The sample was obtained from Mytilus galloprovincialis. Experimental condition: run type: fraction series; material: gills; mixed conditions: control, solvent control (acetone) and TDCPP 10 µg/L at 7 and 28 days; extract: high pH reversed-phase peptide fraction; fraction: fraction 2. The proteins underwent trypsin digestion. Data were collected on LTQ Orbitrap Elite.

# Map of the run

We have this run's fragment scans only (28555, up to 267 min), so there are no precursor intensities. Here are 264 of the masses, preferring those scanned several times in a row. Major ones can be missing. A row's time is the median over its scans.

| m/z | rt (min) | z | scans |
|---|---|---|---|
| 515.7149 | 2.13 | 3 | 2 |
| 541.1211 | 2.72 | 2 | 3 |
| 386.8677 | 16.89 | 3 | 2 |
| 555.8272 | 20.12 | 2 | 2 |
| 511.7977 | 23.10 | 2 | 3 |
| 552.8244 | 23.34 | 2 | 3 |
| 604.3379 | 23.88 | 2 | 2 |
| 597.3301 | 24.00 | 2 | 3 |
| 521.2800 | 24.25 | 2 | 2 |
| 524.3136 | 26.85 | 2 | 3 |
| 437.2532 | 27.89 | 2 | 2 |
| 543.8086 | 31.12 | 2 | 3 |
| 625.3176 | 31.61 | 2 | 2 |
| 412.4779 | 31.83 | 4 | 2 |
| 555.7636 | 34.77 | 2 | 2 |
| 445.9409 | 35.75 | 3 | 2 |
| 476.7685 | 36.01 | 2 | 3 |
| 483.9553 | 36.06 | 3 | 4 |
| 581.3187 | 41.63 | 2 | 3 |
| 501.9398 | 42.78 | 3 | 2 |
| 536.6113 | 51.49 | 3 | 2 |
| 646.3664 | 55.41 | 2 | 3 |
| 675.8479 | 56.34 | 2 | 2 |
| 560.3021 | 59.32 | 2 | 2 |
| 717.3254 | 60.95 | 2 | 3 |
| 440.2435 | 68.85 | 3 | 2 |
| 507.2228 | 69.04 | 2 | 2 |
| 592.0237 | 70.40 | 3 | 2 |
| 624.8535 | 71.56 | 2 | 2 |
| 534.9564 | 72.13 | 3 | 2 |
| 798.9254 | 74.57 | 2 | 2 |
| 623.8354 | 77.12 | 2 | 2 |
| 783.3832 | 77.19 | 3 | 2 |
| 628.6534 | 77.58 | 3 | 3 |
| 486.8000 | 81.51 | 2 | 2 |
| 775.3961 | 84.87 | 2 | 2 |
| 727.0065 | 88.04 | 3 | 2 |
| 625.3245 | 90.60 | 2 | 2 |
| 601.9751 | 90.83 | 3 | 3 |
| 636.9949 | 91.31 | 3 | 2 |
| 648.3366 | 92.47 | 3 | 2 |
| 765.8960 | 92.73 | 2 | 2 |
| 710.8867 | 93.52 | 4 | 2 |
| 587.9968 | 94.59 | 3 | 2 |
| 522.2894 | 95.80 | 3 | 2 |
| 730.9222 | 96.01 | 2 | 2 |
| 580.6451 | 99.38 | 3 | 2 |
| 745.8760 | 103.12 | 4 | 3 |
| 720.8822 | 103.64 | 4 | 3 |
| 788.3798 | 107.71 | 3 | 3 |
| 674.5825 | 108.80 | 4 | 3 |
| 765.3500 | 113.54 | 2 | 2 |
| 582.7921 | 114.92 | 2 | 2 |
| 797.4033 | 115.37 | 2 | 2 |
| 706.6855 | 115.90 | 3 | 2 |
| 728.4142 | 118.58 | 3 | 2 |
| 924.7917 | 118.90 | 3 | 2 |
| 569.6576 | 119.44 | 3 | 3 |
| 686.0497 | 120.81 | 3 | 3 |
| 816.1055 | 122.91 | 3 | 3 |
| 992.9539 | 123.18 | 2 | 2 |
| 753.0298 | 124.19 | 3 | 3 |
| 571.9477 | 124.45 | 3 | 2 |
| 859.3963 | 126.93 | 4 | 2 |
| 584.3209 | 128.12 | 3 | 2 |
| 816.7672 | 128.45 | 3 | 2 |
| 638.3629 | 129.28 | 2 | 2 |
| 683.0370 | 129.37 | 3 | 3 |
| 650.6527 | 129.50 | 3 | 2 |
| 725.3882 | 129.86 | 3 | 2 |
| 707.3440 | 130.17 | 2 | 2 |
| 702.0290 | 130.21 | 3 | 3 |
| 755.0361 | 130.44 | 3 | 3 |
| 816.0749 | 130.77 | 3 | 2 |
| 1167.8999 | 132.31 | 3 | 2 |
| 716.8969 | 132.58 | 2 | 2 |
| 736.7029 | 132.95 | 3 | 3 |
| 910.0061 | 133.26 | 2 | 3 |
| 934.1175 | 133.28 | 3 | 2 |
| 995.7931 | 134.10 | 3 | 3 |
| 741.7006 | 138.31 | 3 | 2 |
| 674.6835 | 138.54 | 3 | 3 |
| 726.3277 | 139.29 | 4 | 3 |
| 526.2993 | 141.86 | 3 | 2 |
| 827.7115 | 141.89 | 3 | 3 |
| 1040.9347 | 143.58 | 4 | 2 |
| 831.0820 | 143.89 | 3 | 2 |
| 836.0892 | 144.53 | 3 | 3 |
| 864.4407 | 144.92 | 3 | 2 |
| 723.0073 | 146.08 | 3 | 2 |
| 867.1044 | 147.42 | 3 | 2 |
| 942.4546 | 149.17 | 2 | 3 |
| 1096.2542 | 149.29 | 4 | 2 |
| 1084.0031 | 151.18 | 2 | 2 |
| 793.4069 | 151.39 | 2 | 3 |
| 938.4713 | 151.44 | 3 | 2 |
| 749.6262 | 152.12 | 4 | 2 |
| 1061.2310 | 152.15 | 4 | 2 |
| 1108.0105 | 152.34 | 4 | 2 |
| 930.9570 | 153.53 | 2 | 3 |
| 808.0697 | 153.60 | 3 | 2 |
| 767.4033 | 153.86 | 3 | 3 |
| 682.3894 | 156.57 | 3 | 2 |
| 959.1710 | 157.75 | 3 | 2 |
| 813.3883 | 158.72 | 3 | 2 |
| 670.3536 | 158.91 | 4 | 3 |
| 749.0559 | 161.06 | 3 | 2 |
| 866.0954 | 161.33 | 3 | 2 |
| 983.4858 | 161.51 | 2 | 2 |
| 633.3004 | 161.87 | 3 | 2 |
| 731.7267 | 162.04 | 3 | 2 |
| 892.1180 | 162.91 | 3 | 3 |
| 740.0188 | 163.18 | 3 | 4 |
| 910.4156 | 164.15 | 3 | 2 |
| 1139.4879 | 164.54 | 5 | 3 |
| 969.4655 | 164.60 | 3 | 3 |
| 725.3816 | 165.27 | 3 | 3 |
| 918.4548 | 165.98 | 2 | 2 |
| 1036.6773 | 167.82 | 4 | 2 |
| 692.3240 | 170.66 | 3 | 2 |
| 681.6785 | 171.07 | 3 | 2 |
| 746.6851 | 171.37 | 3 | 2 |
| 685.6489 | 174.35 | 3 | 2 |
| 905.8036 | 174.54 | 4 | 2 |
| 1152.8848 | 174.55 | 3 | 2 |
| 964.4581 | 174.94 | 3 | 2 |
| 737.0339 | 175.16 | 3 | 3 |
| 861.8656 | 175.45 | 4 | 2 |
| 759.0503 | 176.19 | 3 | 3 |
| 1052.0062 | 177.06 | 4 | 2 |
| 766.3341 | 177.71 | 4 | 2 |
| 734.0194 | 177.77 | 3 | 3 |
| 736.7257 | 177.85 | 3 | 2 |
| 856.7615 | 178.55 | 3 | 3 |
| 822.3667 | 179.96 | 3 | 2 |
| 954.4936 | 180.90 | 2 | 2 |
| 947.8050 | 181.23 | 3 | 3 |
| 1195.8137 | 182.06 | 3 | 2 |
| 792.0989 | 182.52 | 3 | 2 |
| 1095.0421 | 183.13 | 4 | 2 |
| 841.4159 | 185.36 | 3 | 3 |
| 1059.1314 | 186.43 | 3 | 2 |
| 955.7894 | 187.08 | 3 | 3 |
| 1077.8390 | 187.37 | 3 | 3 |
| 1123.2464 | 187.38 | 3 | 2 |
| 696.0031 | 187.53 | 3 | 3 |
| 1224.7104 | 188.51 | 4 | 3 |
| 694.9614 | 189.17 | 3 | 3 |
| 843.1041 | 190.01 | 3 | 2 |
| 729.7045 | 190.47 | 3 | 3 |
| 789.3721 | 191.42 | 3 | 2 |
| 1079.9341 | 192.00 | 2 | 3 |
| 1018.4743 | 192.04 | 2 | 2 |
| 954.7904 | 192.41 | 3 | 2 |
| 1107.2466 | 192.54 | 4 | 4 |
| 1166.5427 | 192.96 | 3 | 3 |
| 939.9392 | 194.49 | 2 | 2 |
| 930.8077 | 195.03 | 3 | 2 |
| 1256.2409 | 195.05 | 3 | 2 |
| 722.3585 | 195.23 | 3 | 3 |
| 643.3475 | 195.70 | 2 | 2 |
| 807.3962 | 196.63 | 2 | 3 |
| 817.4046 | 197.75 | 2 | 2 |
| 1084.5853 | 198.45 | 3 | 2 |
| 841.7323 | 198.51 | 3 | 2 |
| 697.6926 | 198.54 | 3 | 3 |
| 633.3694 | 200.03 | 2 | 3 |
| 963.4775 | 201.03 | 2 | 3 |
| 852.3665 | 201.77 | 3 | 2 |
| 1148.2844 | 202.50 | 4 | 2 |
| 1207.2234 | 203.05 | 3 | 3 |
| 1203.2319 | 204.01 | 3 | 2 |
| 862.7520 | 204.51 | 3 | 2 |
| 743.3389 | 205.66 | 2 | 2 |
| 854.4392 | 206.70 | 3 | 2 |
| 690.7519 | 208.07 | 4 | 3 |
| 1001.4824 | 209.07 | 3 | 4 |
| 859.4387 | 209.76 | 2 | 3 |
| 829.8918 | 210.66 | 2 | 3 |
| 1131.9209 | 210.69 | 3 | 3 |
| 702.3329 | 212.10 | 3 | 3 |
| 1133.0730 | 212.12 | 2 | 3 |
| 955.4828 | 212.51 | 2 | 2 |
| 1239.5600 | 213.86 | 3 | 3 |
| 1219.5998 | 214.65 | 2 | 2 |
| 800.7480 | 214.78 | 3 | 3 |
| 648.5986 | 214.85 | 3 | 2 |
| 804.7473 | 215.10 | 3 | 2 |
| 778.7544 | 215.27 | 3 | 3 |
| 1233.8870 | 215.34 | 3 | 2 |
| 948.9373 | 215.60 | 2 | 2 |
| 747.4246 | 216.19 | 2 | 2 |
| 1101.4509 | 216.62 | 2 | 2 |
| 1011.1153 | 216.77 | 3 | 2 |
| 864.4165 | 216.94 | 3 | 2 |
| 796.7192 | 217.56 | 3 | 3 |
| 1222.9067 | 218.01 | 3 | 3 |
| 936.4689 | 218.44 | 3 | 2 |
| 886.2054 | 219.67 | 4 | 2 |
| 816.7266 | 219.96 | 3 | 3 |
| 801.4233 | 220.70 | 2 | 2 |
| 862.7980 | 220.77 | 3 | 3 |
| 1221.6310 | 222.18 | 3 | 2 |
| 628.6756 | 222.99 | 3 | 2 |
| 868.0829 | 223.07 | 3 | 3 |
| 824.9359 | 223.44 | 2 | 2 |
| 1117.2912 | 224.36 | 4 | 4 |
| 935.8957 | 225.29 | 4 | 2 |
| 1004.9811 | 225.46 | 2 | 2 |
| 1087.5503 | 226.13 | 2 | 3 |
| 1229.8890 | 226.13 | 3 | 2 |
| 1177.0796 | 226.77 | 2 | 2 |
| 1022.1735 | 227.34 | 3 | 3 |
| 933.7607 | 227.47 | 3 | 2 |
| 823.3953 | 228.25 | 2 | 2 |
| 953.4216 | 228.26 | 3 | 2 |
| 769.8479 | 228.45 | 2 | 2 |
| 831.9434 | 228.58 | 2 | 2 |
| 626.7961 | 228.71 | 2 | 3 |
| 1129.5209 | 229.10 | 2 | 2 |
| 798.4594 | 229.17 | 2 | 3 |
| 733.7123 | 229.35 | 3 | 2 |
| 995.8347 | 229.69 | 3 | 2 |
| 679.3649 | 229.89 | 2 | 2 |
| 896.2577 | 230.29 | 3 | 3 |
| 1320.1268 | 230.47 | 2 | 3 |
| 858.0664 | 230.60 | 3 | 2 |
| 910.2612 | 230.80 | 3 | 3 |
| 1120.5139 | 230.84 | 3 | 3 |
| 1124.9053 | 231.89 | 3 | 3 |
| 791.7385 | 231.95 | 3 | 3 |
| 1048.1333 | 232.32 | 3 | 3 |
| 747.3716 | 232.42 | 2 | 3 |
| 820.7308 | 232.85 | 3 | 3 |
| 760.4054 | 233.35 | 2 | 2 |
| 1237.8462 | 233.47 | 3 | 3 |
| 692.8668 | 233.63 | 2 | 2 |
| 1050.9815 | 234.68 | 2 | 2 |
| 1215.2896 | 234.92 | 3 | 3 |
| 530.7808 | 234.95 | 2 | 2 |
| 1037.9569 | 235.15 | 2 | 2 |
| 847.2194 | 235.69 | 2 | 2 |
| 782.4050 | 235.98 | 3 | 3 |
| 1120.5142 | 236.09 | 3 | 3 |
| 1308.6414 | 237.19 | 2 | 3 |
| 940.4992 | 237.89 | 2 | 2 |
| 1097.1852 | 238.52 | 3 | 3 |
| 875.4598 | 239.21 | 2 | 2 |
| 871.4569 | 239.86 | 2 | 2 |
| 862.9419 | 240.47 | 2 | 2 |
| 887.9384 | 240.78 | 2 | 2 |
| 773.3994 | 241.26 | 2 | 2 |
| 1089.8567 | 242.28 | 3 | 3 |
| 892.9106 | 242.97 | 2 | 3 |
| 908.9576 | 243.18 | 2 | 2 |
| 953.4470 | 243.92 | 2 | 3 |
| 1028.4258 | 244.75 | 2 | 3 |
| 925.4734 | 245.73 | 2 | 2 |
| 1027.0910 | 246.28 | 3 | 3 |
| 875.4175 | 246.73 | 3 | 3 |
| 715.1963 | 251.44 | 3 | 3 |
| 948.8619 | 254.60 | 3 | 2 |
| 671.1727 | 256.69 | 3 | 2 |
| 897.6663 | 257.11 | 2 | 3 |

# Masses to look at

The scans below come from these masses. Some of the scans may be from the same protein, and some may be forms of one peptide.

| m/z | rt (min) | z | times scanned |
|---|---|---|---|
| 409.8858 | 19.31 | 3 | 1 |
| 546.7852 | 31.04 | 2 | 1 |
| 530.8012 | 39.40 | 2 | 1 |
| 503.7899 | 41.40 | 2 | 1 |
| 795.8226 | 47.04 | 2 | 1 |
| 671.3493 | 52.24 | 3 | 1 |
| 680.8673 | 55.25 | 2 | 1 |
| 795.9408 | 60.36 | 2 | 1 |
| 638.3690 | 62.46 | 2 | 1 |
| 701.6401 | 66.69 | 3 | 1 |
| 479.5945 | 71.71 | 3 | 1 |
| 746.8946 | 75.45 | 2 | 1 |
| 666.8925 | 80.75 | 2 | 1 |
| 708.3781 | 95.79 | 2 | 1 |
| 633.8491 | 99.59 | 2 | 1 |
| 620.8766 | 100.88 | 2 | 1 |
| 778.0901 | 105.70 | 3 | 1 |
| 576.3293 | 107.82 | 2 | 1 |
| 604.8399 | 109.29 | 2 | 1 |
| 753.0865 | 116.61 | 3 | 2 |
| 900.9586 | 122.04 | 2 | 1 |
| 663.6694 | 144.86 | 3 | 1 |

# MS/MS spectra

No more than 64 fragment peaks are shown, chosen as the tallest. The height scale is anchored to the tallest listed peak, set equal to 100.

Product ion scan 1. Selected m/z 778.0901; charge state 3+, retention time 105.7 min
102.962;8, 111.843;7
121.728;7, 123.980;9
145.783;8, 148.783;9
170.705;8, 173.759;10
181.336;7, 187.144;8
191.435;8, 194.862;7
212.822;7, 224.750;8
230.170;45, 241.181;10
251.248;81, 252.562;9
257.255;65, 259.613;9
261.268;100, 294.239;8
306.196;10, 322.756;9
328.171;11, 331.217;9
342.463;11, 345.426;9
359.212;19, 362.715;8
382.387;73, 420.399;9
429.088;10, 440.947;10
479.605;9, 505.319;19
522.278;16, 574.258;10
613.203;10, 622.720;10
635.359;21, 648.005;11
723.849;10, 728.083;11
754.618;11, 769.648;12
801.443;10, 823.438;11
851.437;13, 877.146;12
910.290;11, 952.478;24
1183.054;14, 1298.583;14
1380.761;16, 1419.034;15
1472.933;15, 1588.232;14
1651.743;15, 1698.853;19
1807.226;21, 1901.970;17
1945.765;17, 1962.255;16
Best hit: [+229.1629]-EYISETPEEYK[+229.1629]EK[+229.1629] (90%)
Peaks accounted for:
m/z 230.170: tag ion
m/z 331.217: a1
m/z 359.212: b1
m/z 505.319: y2
m/z 522.278: b2
m/z 635.359: b3
m/z 823.438: a5
m/z 851.437: b5
m/z 952.478: b6
m/z 1380.761: y7

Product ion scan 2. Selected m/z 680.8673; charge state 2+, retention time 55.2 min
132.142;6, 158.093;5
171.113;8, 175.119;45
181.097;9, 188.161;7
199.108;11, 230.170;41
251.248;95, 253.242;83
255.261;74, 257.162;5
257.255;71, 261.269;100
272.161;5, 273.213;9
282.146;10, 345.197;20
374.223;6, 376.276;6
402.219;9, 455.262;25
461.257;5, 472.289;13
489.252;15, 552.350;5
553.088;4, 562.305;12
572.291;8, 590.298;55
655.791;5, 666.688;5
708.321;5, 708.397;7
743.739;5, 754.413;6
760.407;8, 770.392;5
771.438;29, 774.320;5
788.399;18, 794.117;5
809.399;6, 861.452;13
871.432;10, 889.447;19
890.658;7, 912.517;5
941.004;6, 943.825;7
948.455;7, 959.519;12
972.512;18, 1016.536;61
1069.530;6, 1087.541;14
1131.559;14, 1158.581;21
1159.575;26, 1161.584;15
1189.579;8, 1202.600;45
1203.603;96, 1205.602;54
Best hit: [+229.1629]-DGSTPTTPTVR (99%)
Peaks accounted for:
m/z 158.093: y1-NH3
m/z 175.119: y1
m/z 230.170: tag ion
m/z 257.162: y2-NH3
m/z 345.197: b1
m/z 374.223: a2
m/z 402.219: b2
m/z 455.262: y4-NH3
m/z 461.257: a3
m/z 472.289: y4
m/z 489.252: b3
m/z 562.305: a4
m/z 572.291: b4-H2O
m/z 590.298: b4
m/z 754.413: y7-NH3
m/z 760.407: a6
m/z 770.392: b6-H2O
m/z 771.438: y7
m/z 788.399: b6
m/z 861.452: a7
m/z 871.432: b7-H2O
m/z 889.447: b7
m/z 959.519: y9
m/z 1016.536: y10
m/z 1069.530: b9-H2O
m/z 1087.541: b9

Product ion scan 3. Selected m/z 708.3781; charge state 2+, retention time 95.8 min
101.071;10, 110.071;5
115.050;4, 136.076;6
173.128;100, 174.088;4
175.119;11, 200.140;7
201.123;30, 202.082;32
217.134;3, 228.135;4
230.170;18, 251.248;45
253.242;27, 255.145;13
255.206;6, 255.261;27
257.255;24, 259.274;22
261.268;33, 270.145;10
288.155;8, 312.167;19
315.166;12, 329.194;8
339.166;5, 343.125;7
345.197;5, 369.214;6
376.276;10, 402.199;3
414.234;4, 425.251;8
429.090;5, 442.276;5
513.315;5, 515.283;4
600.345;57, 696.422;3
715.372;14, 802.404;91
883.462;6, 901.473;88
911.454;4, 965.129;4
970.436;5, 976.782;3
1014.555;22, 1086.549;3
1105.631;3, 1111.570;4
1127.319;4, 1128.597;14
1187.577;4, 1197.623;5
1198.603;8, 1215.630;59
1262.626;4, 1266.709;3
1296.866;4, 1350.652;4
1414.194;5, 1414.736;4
Best hit: TVSNLVSDSALGPR (99%)
Peaks accounted for:
m/z 173.128: a2
m/z 174.088: SN-CO internal
m/z 175.119: y1
m/z 200.140: NL-CO internal
m/z 201.123: b2
m/z 202.082: SN internal
m/z 228.135: NL internal
m/z 255.145: y2-NH3
m/z 270.145: b3-H2O
m/z 288.155: b3
m/z 312.167: y3-NH3
m/z 315.166: SNL internal
m/z 329.194: y3
m/z 402.199: b4
m/z 414.234: VSNL internal
m/z 425.251: y4-NH3
m/z 442.276: y4
m/z 513.315: y5
m/z 515.283: b5
m/z 600.345: y6
m/z 715.372: y7
m/z 802.404: y8
m/z 883.462: y9-H2O
m/z 901.473: y9
m/z 1014.555: y10
m/z 1111.570: y11-NH3
m/z 1128.597: y11
m/z 1197.623: y12-H2O
m/z 1198.603: y12-NH3
m/z 1215.630: y12

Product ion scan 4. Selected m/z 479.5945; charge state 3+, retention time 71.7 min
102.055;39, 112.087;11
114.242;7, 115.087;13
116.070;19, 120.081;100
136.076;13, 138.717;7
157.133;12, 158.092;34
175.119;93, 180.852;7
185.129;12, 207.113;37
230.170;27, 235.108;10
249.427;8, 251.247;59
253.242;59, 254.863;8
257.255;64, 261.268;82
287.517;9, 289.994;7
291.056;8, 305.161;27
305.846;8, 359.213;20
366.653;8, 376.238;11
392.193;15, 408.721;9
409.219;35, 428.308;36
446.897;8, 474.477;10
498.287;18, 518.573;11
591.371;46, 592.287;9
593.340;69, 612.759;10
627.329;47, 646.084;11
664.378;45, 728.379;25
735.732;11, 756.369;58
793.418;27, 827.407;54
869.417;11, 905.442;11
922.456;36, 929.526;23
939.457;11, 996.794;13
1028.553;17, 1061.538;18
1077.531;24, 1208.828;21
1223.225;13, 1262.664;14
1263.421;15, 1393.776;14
Best hit: [+229.1629]-EREEALASFR (99%)
Peaks accounted for:
m/z 102.055: immonium E
m/z 112.087: immonium R-NH3
m/z 120.081: immonium F
m/z 157.133: AL-CO internal
m/z 158.092: y1-NH3
m/z 175.119: y1
m/z 185.129: AL internal
m/z 207.113: SF-CO internal
m/z 230.170: tag ion
m/z 235.108: SF internal
m/z 305.161: y2-NH3
m/z 359.213: b1
m/z 392.193: y3-NH3
m/z 409.219: y3
m/z 498.287: b2-NH3
m/z 593.340: y5
m/z 627.329: b3-NH3
m/z 664.378: y6
m/z 756.369: b4-NH3
m/z 793.418: y7
m/z 827.407: b5-NH3
m/z 905.442: y8-NH3
m/z 922.456: y8
m/z 1028.553: b7
m/z 1061.538: y9-NH3
m/z 1262.664: b9

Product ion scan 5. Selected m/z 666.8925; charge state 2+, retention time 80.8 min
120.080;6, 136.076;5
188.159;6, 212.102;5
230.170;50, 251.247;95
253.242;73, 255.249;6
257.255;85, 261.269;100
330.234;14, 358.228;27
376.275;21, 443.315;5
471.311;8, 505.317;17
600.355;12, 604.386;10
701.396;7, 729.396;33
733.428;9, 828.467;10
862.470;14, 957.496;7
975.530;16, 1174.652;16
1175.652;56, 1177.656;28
Best hit: [+229.1629]-QIEEVEK[+229.1629] (98%)
Peaks accounted for:
m/z 230.170: tag ion
m/z 330.234: a1
m/z 358.228: b1
m/z 376.275: y1
m/z 443.315: a2
m/z 471.311: b2
m/z 505.317: y2
m/z 600.355: b3
m/z 604.386: y3
m/z 729.396: b4
m/z 733.428: y4
m/z 828.467: b5
m/z 862.470: y5

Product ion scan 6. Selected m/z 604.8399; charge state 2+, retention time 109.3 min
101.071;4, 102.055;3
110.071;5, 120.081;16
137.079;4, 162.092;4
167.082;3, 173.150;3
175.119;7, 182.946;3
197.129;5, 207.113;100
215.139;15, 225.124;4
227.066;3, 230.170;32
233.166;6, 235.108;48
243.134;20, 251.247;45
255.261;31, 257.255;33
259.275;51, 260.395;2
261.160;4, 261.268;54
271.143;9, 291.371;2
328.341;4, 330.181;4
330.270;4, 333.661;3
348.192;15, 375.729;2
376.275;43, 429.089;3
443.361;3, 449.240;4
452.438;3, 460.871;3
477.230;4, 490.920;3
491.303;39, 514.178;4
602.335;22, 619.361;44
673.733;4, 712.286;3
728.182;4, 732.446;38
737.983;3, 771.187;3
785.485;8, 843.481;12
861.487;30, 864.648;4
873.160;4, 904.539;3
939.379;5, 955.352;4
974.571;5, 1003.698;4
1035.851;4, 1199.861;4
Best hit: SFIELQDK[+229.1629] (99%)
Peaks accounted for:
m/z 101.071: immonium Q
m/z 102.055: immonium E
m/z 120.081: immonium F
m/z 207.113: a2
m/z 215.139: IE-CO internal
m/z 225.124: IE-H2O internal
m/z 230.170: tag ion
m/z 233.166: FI-CO internal
m/z 235.108: b2
m/z 243.134: IE internal
m/z 261.160: FI internal
m/z 330.181: b3-H2O
m/z 348.192: b3
m/z 376.275: y1
m/z 449.240: a4
m/z 477.230: b4
m/z 491.303: y2
m/z 602.335: y3-NH3
m/z 619.361: y3
m/z 732.446: y4
m/z 843.481: y5-H2O
m/z 861.487: y5
m/z 974.571: y6

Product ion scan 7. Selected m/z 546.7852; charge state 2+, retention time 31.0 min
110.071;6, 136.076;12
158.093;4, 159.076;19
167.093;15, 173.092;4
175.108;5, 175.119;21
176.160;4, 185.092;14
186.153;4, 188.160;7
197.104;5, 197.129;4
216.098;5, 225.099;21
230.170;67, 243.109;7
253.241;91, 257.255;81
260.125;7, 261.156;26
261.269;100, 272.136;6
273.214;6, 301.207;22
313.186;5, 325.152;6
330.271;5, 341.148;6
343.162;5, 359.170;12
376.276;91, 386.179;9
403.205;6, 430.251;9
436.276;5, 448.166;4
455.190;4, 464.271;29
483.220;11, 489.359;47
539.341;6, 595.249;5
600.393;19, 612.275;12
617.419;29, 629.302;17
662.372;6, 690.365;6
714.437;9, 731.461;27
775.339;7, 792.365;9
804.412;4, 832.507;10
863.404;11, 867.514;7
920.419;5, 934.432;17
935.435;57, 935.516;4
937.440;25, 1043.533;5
Best hit: [+229.1629]-AYPENNR (70%)
Peaks accounted for:
m/z 136.076: immonium Y
m/z 158.093: y1-NH3
m/z 175.119: y1
m/z 230.170: tag ion
m/z 272.136: y2-NH3
m/z 273.214: a1
m/z 301.207: b1
m/z 386.179: y3-NH3
m/z 403.205: y3
m/z 436.276: a2
m/z 464.271: b2
m/z 612.275: y5-NH3
m/z 629.302: y5
m/z 662.372: a4
m/z 690.365: b4
m/z 775.339: y6-NH3
m/z 792.365: y6
m/z 804.412: b5

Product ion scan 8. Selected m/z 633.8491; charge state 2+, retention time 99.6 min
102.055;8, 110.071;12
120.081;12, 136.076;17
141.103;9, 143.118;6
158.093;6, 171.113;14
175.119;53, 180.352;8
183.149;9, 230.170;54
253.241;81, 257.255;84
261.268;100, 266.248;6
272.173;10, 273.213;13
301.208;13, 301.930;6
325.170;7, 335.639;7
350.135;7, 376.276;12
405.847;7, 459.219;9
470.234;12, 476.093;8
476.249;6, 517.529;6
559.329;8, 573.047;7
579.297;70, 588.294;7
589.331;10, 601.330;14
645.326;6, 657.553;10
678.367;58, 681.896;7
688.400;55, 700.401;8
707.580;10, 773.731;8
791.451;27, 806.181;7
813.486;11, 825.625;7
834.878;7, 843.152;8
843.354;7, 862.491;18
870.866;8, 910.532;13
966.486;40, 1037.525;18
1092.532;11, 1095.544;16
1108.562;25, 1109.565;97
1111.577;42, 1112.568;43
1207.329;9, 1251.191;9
Best hit: [+229.1629]-AYDVLATER (99%)
Peaks accounted for:
m/z 102.055: immonium E
m/z 136.076: immonium Y
m/z 158.093: y1-NH3
m/z 175.119: y1
m/z 230.170: tag ion
m/z 273.213: a1
m/z 301.208: b1
m/z 459.219: y4-NH3
m/z 476.249: y4
m/z 579.297: b3
m/z 589.331: y5
m/z 678.367: b4
m/z 688.400: y6
m/z 791.451: b5
m/z 862.491: b6
m/z 966.486: y8

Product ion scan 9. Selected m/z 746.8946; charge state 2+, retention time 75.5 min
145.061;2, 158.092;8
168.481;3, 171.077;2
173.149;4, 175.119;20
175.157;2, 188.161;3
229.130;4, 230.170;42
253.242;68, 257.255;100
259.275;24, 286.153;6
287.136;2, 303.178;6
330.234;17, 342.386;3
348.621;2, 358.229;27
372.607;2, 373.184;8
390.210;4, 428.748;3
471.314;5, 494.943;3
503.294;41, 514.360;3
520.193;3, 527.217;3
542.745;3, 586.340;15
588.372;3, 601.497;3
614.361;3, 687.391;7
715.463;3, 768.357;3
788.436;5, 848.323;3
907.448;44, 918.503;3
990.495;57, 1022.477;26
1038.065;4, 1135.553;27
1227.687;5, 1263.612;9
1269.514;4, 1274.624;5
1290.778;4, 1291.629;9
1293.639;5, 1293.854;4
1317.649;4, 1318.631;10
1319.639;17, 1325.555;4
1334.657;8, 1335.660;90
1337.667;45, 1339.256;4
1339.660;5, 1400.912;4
Best hit: [+229.1629]-QIDTTSDISGAR (99%)
Peaks accounted for:
m/z 158.092: y1-NH3
m/z 175.119: y1
m/z 229.130: y2-NH3
m/z 230.170: tag ion
m/z 286.153: y3-NH3
m/z 303.178: y3
m/z 330.234: a1
m/z 358.229: b1
m/z 373.184: y4-NH3
m/z 390.210: y4
m/z 471.314: b2
m/z 503.294: y5
m/z 586.340: b3
m/z 687.391: b4
m/z 788.436: b5
m/z 907.448: y9
m/z 990.495: b7
m/z 1022.477: y10
m/z 1135.553: y11

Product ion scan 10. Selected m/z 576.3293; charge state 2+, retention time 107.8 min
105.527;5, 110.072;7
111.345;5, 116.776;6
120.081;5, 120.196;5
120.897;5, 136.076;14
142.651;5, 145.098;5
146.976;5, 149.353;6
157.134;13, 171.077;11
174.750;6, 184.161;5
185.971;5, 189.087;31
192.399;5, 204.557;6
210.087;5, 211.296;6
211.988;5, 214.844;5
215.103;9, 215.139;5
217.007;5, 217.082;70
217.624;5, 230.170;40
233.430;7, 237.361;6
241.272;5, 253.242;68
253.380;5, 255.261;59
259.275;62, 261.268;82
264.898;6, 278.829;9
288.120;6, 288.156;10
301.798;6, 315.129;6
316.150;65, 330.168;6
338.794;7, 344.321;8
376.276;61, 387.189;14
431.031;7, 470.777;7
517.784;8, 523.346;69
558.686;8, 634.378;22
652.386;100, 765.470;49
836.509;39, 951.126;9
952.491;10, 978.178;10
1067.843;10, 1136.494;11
Best hit: TDVAIEFK[+229.1629] (99%)
Peaks accounted for:
m/z 120.081: immonium F
m/z 189.087: a2
m/z 215.103: DV internal
m/z 217.082: b2
m/z 230.170: tag ion
m/z 288.156: a3
m/z 316.150: b3
m/z 376.276: y1
m/z 387.189: b4
m/z 523.346: y2
m/z 634.378: y3-H2O
m/z 652.386: y3
m/z 765.470: y4
m/z 836.509: y5

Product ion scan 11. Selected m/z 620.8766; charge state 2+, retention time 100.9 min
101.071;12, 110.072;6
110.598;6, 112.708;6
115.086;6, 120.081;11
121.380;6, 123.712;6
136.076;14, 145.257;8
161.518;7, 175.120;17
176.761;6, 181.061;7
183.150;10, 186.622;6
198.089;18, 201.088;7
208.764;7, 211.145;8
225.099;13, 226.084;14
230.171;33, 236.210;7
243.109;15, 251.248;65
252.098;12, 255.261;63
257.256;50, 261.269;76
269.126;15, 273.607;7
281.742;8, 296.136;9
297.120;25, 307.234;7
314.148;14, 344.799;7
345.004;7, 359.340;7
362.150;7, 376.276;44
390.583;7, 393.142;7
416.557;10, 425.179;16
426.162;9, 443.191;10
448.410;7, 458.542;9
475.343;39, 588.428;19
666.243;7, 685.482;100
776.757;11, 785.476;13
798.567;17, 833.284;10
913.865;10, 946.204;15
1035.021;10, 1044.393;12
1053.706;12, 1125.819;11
Best hit: QNAELPLVK[+229.1629] (99%)
Peaks accounted for:
m/z 101.071: a1
m/z 225.099: b2-H2O
m/z 226.084: b2-NH3
m/z 230.171: tag ion
m/z 243.109: b2
m/z 296.136: b3-H2O
m/z 297.120: b3-NH3
m/z 314.148: b3
m/z 376.276: y1
m/z 425.179: b4-H2O
m/z 426.162: b4-NH3
m/z 443.191: b4
m/z 475.343: y2
m/z 588.428: y3
m/z 685.482: y4
m/z 798.567: y5

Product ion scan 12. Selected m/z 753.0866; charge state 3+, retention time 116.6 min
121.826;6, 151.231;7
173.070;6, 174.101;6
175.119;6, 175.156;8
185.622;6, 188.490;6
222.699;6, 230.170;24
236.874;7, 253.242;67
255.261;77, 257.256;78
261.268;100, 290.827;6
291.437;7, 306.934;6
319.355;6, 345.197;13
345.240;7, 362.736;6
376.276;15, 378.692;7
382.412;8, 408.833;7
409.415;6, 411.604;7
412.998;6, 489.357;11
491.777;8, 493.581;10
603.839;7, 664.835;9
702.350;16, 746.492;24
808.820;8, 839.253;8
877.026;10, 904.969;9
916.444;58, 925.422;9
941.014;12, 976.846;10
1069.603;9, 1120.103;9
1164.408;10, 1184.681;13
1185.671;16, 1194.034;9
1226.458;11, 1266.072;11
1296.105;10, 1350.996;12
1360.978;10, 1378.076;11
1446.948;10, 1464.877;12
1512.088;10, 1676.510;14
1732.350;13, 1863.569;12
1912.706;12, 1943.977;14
Best hit: [+229.1629]-DVEEVDVRQPDGSIIK[+229.1629] (90%)
Peaks accounted for:
m/z 230.170: tag ion
m/z 345.197: b1
m/z 345.240: y4^2
m/z 376.276: y1
m/z 489.357: y2
m/z 702.350: b4
m/z 746.492: y5
m/z 916.444: b6
m/z 1069.603: y8-NH3

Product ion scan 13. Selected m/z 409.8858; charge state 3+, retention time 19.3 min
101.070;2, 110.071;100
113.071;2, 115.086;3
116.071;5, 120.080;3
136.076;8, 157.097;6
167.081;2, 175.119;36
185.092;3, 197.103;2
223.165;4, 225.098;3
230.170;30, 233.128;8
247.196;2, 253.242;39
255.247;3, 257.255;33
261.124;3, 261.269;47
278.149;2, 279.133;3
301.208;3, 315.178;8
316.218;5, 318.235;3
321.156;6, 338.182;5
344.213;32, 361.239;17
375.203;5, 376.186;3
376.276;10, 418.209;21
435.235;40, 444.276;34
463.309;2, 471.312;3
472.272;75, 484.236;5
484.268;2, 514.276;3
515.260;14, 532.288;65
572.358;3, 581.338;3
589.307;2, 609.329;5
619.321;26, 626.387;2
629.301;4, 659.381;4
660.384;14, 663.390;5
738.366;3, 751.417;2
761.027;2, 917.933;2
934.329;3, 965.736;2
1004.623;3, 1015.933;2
Best hit: [+229.1629]-NQHSPPYR (99%)
Peaks accounted for:
m/z 101.070: immonium Q
m/z 110.071: immonium H
m/z 136.076: immonium Y
m/z 157.097: SP-CO internal
m/z 167.081: SP-H2O internal
m/z 175.119: y1
m/z 185.092: SP internal
m/z 197.103: HS-CO internal
m/z 225.098: HS internal
m/z 230.170: tag ion
m/z 233.128: PY-CO internal
m/z 261.124: PY internal
m/z 316.218: a1
m/z 321.156: y2-NH3
m/z 338.182: y2
m/z 344.213: b1
m/z 418.209: y3-NH3
m/z 435.235: y3
m/z 444.276: a2
m/z 472.272: b2
m/z 514.276: y4-H2O
m/z 515.260: y4-NH3
m/z 532.288: y4
m/z 581.338: a3
m/z 609.329: b3
m/z 619.321: y5
m/z 738.366: y6-H2O

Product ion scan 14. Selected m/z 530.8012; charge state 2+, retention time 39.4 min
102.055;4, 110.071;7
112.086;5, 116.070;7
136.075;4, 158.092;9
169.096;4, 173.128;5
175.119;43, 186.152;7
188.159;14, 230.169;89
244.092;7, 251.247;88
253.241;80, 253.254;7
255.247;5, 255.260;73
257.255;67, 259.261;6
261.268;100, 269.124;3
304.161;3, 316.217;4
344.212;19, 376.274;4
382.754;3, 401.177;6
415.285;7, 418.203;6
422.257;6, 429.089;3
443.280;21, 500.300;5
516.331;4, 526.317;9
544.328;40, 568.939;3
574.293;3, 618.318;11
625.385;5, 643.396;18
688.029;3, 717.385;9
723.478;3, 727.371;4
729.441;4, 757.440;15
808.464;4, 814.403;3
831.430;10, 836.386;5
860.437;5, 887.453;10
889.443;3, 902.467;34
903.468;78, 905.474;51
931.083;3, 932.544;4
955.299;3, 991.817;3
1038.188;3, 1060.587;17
Best hit: [+229.1629]-NVTVNER (90%)
Peaks accounted for:
m/z 102.055: immonium E
m/z 112.086: immonium R-NH3
m/z 158.092: y1-NH3
m/z 175.119: y1
m/z 230.169: tag ion
m/z 304.161: y2
m/z 316.217: a1
m/z 344.212: b1
m/z 401.177: y3-NH3
m/z 415.285: a2
m/z 418.203: y3
m/z 443.280: b2
m/z 516.331: a3
m/z 526.317: b3-H2O
m/z 544.328: b3
m/z 618.318: y5
m/z 625.385: b4-H2O
m/z 643.396: b4
m/z 717.385: y6
m/z 729.441: a5
m/z 757.440: b5
m/z 1060.587: p

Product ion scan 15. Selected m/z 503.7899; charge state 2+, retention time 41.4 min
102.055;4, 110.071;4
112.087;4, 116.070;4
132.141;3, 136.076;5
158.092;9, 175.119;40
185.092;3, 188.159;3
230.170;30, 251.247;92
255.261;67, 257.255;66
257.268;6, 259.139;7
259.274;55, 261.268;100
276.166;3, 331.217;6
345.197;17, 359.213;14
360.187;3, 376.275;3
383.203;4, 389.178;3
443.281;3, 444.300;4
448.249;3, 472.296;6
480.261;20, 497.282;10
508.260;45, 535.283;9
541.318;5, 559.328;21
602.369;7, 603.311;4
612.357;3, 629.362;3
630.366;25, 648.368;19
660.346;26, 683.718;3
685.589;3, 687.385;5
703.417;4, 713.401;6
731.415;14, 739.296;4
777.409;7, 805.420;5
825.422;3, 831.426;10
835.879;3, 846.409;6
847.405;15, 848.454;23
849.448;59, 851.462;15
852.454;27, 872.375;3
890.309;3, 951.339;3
Best hit: [+229.1629]-EISATTR (99%)
Peaks accounted for:
m/z 102.055: immonium E
m/z 112.087: immonium R-NH3
m/z 158.092: y1-NH3
m/z 175.119: y1
m/z 230.170: tag ion
m/z 259.139: y2-NH3
m/z 276.166: y2
m/z 331.217: a1
m/z 359.213: b1
m/z 360.187: y3-NH3
m/z 444.300: a2
m/z 448.249: y4
m/z 472.296: b2
m/z 535.283: y5
m/z 541.318: b3-H2O
m/z 559.328: b3
m/z 602.369: a4
m/z 612.357: b4-H2O
m/z 630.366: b4
m/z 648.368: y6
m/z 703.417: a5
m/z 713.401: b5-H2O
m/z 731.415: b5

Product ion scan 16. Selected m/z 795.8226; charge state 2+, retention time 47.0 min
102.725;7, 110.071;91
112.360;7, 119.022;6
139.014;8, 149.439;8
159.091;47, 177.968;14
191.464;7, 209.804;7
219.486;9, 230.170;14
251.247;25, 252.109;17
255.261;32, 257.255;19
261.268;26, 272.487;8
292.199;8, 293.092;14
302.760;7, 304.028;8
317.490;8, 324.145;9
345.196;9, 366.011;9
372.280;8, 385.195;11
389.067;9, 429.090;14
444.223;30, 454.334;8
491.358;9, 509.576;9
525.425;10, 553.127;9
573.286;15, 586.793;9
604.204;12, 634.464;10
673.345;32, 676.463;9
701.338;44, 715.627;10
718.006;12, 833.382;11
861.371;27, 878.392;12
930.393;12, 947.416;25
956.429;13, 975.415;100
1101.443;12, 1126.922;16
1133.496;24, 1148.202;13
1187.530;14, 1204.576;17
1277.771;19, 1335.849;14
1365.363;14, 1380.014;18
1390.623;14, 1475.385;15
Best hit: [+229.1629]-DGNGQC[+57.0215]NWHNC[+57.0215] (98%)
Peaks accounted for:
m/z 110.071: immonium H
m/z 159.091: immonium W
m/z 230.170: tag ion
m/z 293.092: y2
m/z 345.196: b1
m/z 573.286: b4
m/z 673.345: a5
m/z 701.338: b5
m/z 833.382: a6
m/z 861.371: b6
m/z 947.416: a7
m/z 975.415: b7

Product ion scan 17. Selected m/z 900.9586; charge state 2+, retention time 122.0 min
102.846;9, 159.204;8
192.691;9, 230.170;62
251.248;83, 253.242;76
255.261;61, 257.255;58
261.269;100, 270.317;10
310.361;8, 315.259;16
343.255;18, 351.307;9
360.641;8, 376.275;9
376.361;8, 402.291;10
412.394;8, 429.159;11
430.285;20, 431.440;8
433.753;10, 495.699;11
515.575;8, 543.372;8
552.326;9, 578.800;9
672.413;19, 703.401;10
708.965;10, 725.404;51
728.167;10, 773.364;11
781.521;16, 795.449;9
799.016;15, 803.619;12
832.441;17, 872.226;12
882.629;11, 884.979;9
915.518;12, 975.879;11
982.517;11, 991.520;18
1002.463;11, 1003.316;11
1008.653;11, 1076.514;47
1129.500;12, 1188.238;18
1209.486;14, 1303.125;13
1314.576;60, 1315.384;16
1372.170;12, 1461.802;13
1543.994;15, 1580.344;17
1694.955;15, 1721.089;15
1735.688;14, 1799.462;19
Best hit: [+229.1629]-LSLEC[+57.0215]EN[+0.9840]GEYK[+229.1629] (65%)
Peaks accounted for:
m/z 230.170: tag ion
m/z 315.259: a1
m/z 343.255: b1
m/z 376.275: y1
m/z 402.291: a2
m/z 430.285: b2
m/z 543.372: b3
m/z 672.413: b4
m/z 725.404: y4
m/z 832.441: b5
m/z 1076.514: b7
m/z 1129.500: y7

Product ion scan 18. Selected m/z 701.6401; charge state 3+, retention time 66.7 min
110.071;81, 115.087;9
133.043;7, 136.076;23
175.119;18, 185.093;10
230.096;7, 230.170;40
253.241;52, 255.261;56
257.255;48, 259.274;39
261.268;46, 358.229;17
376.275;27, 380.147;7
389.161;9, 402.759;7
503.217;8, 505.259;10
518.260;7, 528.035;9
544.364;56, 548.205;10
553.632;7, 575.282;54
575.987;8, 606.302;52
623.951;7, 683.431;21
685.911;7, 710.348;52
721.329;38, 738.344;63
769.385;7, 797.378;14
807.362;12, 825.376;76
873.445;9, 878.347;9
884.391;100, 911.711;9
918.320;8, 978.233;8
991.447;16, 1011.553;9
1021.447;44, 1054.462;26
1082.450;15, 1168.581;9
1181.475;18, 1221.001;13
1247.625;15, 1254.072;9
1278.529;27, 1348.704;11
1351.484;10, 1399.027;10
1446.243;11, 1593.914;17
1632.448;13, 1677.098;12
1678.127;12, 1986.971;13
Best hit: [+229.1629]-QC[+57.0215]GYSPC[+57.0215]HYDTVC[+57.0215]AR (99%)
Peaks accounted for:
m/z 110.071: immonium H
m/z 133.043: immonium C(cam)
m/z 136.076: immonium Y
m/z 175.119: y1
m/z 185.093: SP internal
m/z 230.170: tag ion
m/z 358.229: b1
m/z 380.147: YDT internal
m/z 389.161: y3-NH3
m/z 505.259: y4
m/z 518.260: b2
m/z 575.282: b3
m/z 606.302: y5
m/z 710.348: a4
m/z 721.329: y6
m/z 738.344: b4
m/z 797.378: a5
m/z 807.362: b5-H2O
m/z 825.376: b5
m/z 884.391: y7
m/z 1021.447: y8
m/z 1054.462: a7
m/z 1082.450: b7
m/z 1181.475: y9
m/z 1278.529: y10

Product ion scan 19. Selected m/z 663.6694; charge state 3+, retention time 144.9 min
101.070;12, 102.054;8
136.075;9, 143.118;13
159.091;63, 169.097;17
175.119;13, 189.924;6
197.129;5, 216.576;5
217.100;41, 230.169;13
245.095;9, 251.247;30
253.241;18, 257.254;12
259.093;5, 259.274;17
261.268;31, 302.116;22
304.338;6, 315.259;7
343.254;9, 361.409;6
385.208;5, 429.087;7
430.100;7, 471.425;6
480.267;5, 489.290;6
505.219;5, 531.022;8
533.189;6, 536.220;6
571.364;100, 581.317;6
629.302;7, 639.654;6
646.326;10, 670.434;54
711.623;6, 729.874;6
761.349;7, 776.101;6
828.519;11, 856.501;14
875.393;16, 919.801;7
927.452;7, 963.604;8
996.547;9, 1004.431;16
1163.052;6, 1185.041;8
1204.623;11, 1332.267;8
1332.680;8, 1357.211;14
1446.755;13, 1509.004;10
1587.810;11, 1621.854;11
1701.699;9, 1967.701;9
Best hit: [+229.1629]-IIDVWEENDQQQSR (99%)
Peaks accounted for:
m/z 101.070: immonium Q
m/z 102.054: immonium E
m/z 159.091: immonium W
m/z 175.119: y1
m/z 230.169: tag ion
m/z 315.259: a1
m/z 343.254: b1
m/z 571.364: b3
m/z 629.302: y5-NH3
m/z 646.326: y5
m/z 670.434: b4
m/z 761.349: y6
m/z 828.519: a5
m/z 856.501: b5
m/z 875.393: y7
m/z 1004.431: y8

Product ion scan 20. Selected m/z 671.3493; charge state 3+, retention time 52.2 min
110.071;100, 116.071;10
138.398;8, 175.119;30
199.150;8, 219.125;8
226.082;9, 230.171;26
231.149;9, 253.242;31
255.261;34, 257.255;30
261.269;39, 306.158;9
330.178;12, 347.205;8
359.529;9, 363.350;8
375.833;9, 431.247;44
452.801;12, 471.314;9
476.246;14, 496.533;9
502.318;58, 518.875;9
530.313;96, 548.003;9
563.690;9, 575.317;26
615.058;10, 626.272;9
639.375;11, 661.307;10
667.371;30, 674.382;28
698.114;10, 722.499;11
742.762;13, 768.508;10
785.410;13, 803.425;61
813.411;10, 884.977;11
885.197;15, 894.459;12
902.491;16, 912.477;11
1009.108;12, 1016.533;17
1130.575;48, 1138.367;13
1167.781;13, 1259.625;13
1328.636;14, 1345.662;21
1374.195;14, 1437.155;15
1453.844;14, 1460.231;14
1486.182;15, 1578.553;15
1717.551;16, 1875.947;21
Best hit: [+229.1629]-SNVHSQNNVEVVEATR (99%)
Peaks accounted for:
m/z 110.071: immonium H
m/z 175.119: y1
m/z 230.171: tag ion
m/z 330.178: y3-NH3
m/z 347.205: y3
m/z 431.247: b2
m/z 476.246: y4
m/z 502.318: a3
m/z 530.313: b3
m/z 575.317: y5
m/z 639.375: a4
m/z 667.371: b4
m/z 674.382: y6
m/z 785.410: y7-H2O
m/z 803.425: y7
m/z 902.491: y8
m/z 1016.533: y9
m/z 1130.575: y10
m/z 1328.636: y12-NH3
m/z 1345.662: y12

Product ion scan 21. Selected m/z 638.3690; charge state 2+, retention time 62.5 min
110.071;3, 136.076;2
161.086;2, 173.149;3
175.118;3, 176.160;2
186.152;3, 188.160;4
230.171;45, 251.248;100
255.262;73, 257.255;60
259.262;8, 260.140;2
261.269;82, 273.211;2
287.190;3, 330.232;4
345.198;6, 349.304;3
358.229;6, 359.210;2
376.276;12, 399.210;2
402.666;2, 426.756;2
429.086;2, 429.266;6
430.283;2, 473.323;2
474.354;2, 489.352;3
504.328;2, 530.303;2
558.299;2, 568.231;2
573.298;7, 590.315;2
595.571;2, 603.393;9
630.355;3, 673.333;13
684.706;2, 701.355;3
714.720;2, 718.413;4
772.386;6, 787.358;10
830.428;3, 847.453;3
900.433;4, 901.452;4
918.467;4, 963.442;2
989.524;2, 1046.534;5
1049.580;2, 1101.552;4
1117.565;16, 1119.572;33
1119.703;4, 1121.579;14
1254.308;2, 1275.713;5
Best hit: [+229.1629]-GAAEDNLK[+229.1629] (85%)
Peaks accounted for:
m/z 230.171: tag ion
m/z 287.190: b1
m/z 330.232: a2
m/z 358.229: b2
m/z 376.276: y1
m/z 429.266: b3
m/z 489.352: y2
m/z 558.299: b4
m/z 603.393: y3
m/z 673.333: b5

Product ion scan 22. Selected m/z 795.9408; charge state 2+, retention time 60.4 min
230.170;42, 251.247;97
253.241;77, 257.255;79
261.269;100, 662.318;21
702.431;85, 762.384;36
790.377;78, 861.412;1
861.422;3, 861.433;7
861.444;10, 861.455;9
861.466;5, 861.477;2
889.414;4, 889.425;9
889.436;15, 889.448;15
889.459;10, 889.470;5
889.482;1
Best hit: [+229.1629]-SSEEQVPQTK[+229.1629] (90%)
Peaks accounted for:
m/z 230.170: tag ion
m/z 662.318: b4
m/z 702.431: y4
m/z 762.384: a5
m/z 790.377: b5
m/z 861.455: a6
m/z 889.448: b6

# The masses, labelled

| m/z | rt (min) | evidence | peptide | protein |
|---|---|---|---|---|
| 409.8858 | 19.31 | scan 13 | [+229.1629]-NQHSPPYR | Peroxidase (A0A8B6GSJ9) |
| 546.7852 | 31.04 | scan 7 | [+229.1629]-AYPENNR (uncertain) | Centrosomal protein CEP57 (A0A8B6DQ14), if the peptide is right |
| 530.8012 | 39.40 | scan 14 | [+229.1629]-NVTVNER | Cilia- and flagella-associated protein 43 (A0A8B6DYY6) |
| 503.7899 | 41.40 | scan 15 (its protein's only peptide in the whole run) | [+229.1629]-EISATTR | Solute carrier family 35 member F6 (A0A8B6CL58) (rests on one peptide) |
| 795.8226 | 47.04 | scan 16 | [+229.1629]-DGNGQC[+57.0215]NWHNC[+57.0215] | NTR domain-containing protein (A0A8B6BPL4) |
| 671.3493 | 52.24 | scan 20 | [+229.1629]-SNVHSQNNVEVVEATR | eIF4G (A0A140D2S1) |
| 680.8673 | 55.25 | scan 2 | [+229.1629]-DGSTPTTPTVR | eIF4G (A0A140D2S1) |
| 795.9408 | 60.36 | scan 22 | [+229.1629]-SSEEQVPQTK[+229.1629] | Uncharacterized protein (A0A8B6EPN5) |
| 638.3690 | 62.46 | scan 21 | [+229.1629]-GAAEDNLK[+229.1629] | Centrosomal protein CEP57 (A0A8B6DQ14) |
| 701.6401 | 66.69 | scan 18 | [+229.1629]-QC[+57.0215]GYSPC[+57.0215]HYDTVC[+57.0215]AR | NTR domain-containing protein (A0A8B6BPL4) |
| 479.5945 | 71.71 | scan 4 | [+229.1629]-EREEALASFR | RNA helicase (A0A8B6C6W9) |
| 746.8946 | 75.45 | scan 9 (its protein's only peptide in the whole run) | [+229.1629]-QIDTTSDISGAR | Uncharacterized protein (A0A8B6GUJ5) (rests on one peptide) |
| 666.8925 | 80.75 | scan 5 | [+229.1629]-QIEEVEK[+229.1629] | Erythrocyte membrane protein band 4.1 (A0A8B6FT17) |
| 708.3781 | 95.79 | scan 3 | TVSNLVSDSALGPR | Peroxidase (A0A8B6GSJ9) |
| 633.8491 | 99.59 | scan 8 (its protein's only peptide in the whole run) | [+229.1629]-AYDVLATER | DUF7789 domain-containing protein (A0A8B6F460) (rests on one peptide) |
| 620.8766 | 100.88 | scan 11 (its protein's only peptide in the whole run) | QNAELPLVK[+229.1629] | Elongation factor 1 alpha-like protein (A0A8B6H473) (rests on one peptide) |
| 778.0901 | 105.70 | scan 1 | [+229.1629]-EYISETPEEYK[+229.1629]EK[+229.1629] | Serine/threonine-protein phosphatase 6 regulatory subunit 3 (A0A8B6H459) |
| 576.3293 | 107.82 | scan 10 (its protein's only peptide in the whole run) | TDVAIEFK[+229.1629] | Uncharacterized protein (A0A8B6H8R5) (rests on one peptide) |
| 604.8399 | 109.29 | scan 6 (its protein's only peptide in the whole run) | SFIELQDK[+229.1629] | Phenylalanyl-tRNA synthetase beta chain (A0A8B6HDM8) (rests on one peptide) |
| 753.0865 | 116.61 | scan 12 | [+229.1629]-DVEEVDVRQPDGSIIK[+229.1629] | Uncharacterized protein (A0A8B6EPN5) |
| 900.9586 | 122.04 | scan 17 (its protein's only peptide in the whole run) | [+229.1629]-LSLEC[+57.0215]EN[+0.9840]GEYK[+229.1629] (uncertain) | Elongation factor 1 alpha-like protein (A0A8B6H473), if the peptide is right (rests on one peptide) |
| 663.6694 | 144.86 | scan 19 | [+229.1629]-IIDVWEENDQQQSR | Serine/threonine-protein phosphatase 6 regulatory subunit 3 (A0A8B6H459) |

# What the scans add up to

- Scans 1 and 19: 2 peptides of Serine/threonine-protein phosphatase 6 regulatory subunit 3 (MGAL_10B025671, A0A8B6H459). These scans cover residues 425-438 and 472-484 of its 952 residues.
- Scans 2 and 20: 2 peptides of eIF4G (A0A140D2S1). These scans cover residues 436-451 and 1498-1508 of its 1672 residues.
- Scans 3 and 13: 2 peptides of Peroxidase (MGAL_10B059459, A0A8B6GSJ9). These scans cover residues 93-106 and 181-188 of its 611 residues.
- Scans 12 and 22: 2 peptides of Uncharacterized protein (MGAL_10B092265B, A0A8B6EPN5). These scans cover residues 282-291 and 1001-1016 of its 1240 residues.
- Scans 16 and 18: 2 peptides of NTR domain-containing protein (MGAL_10B092205A, A0A8B6BPL4). These scans cover residues 173-198 of its 198 residues.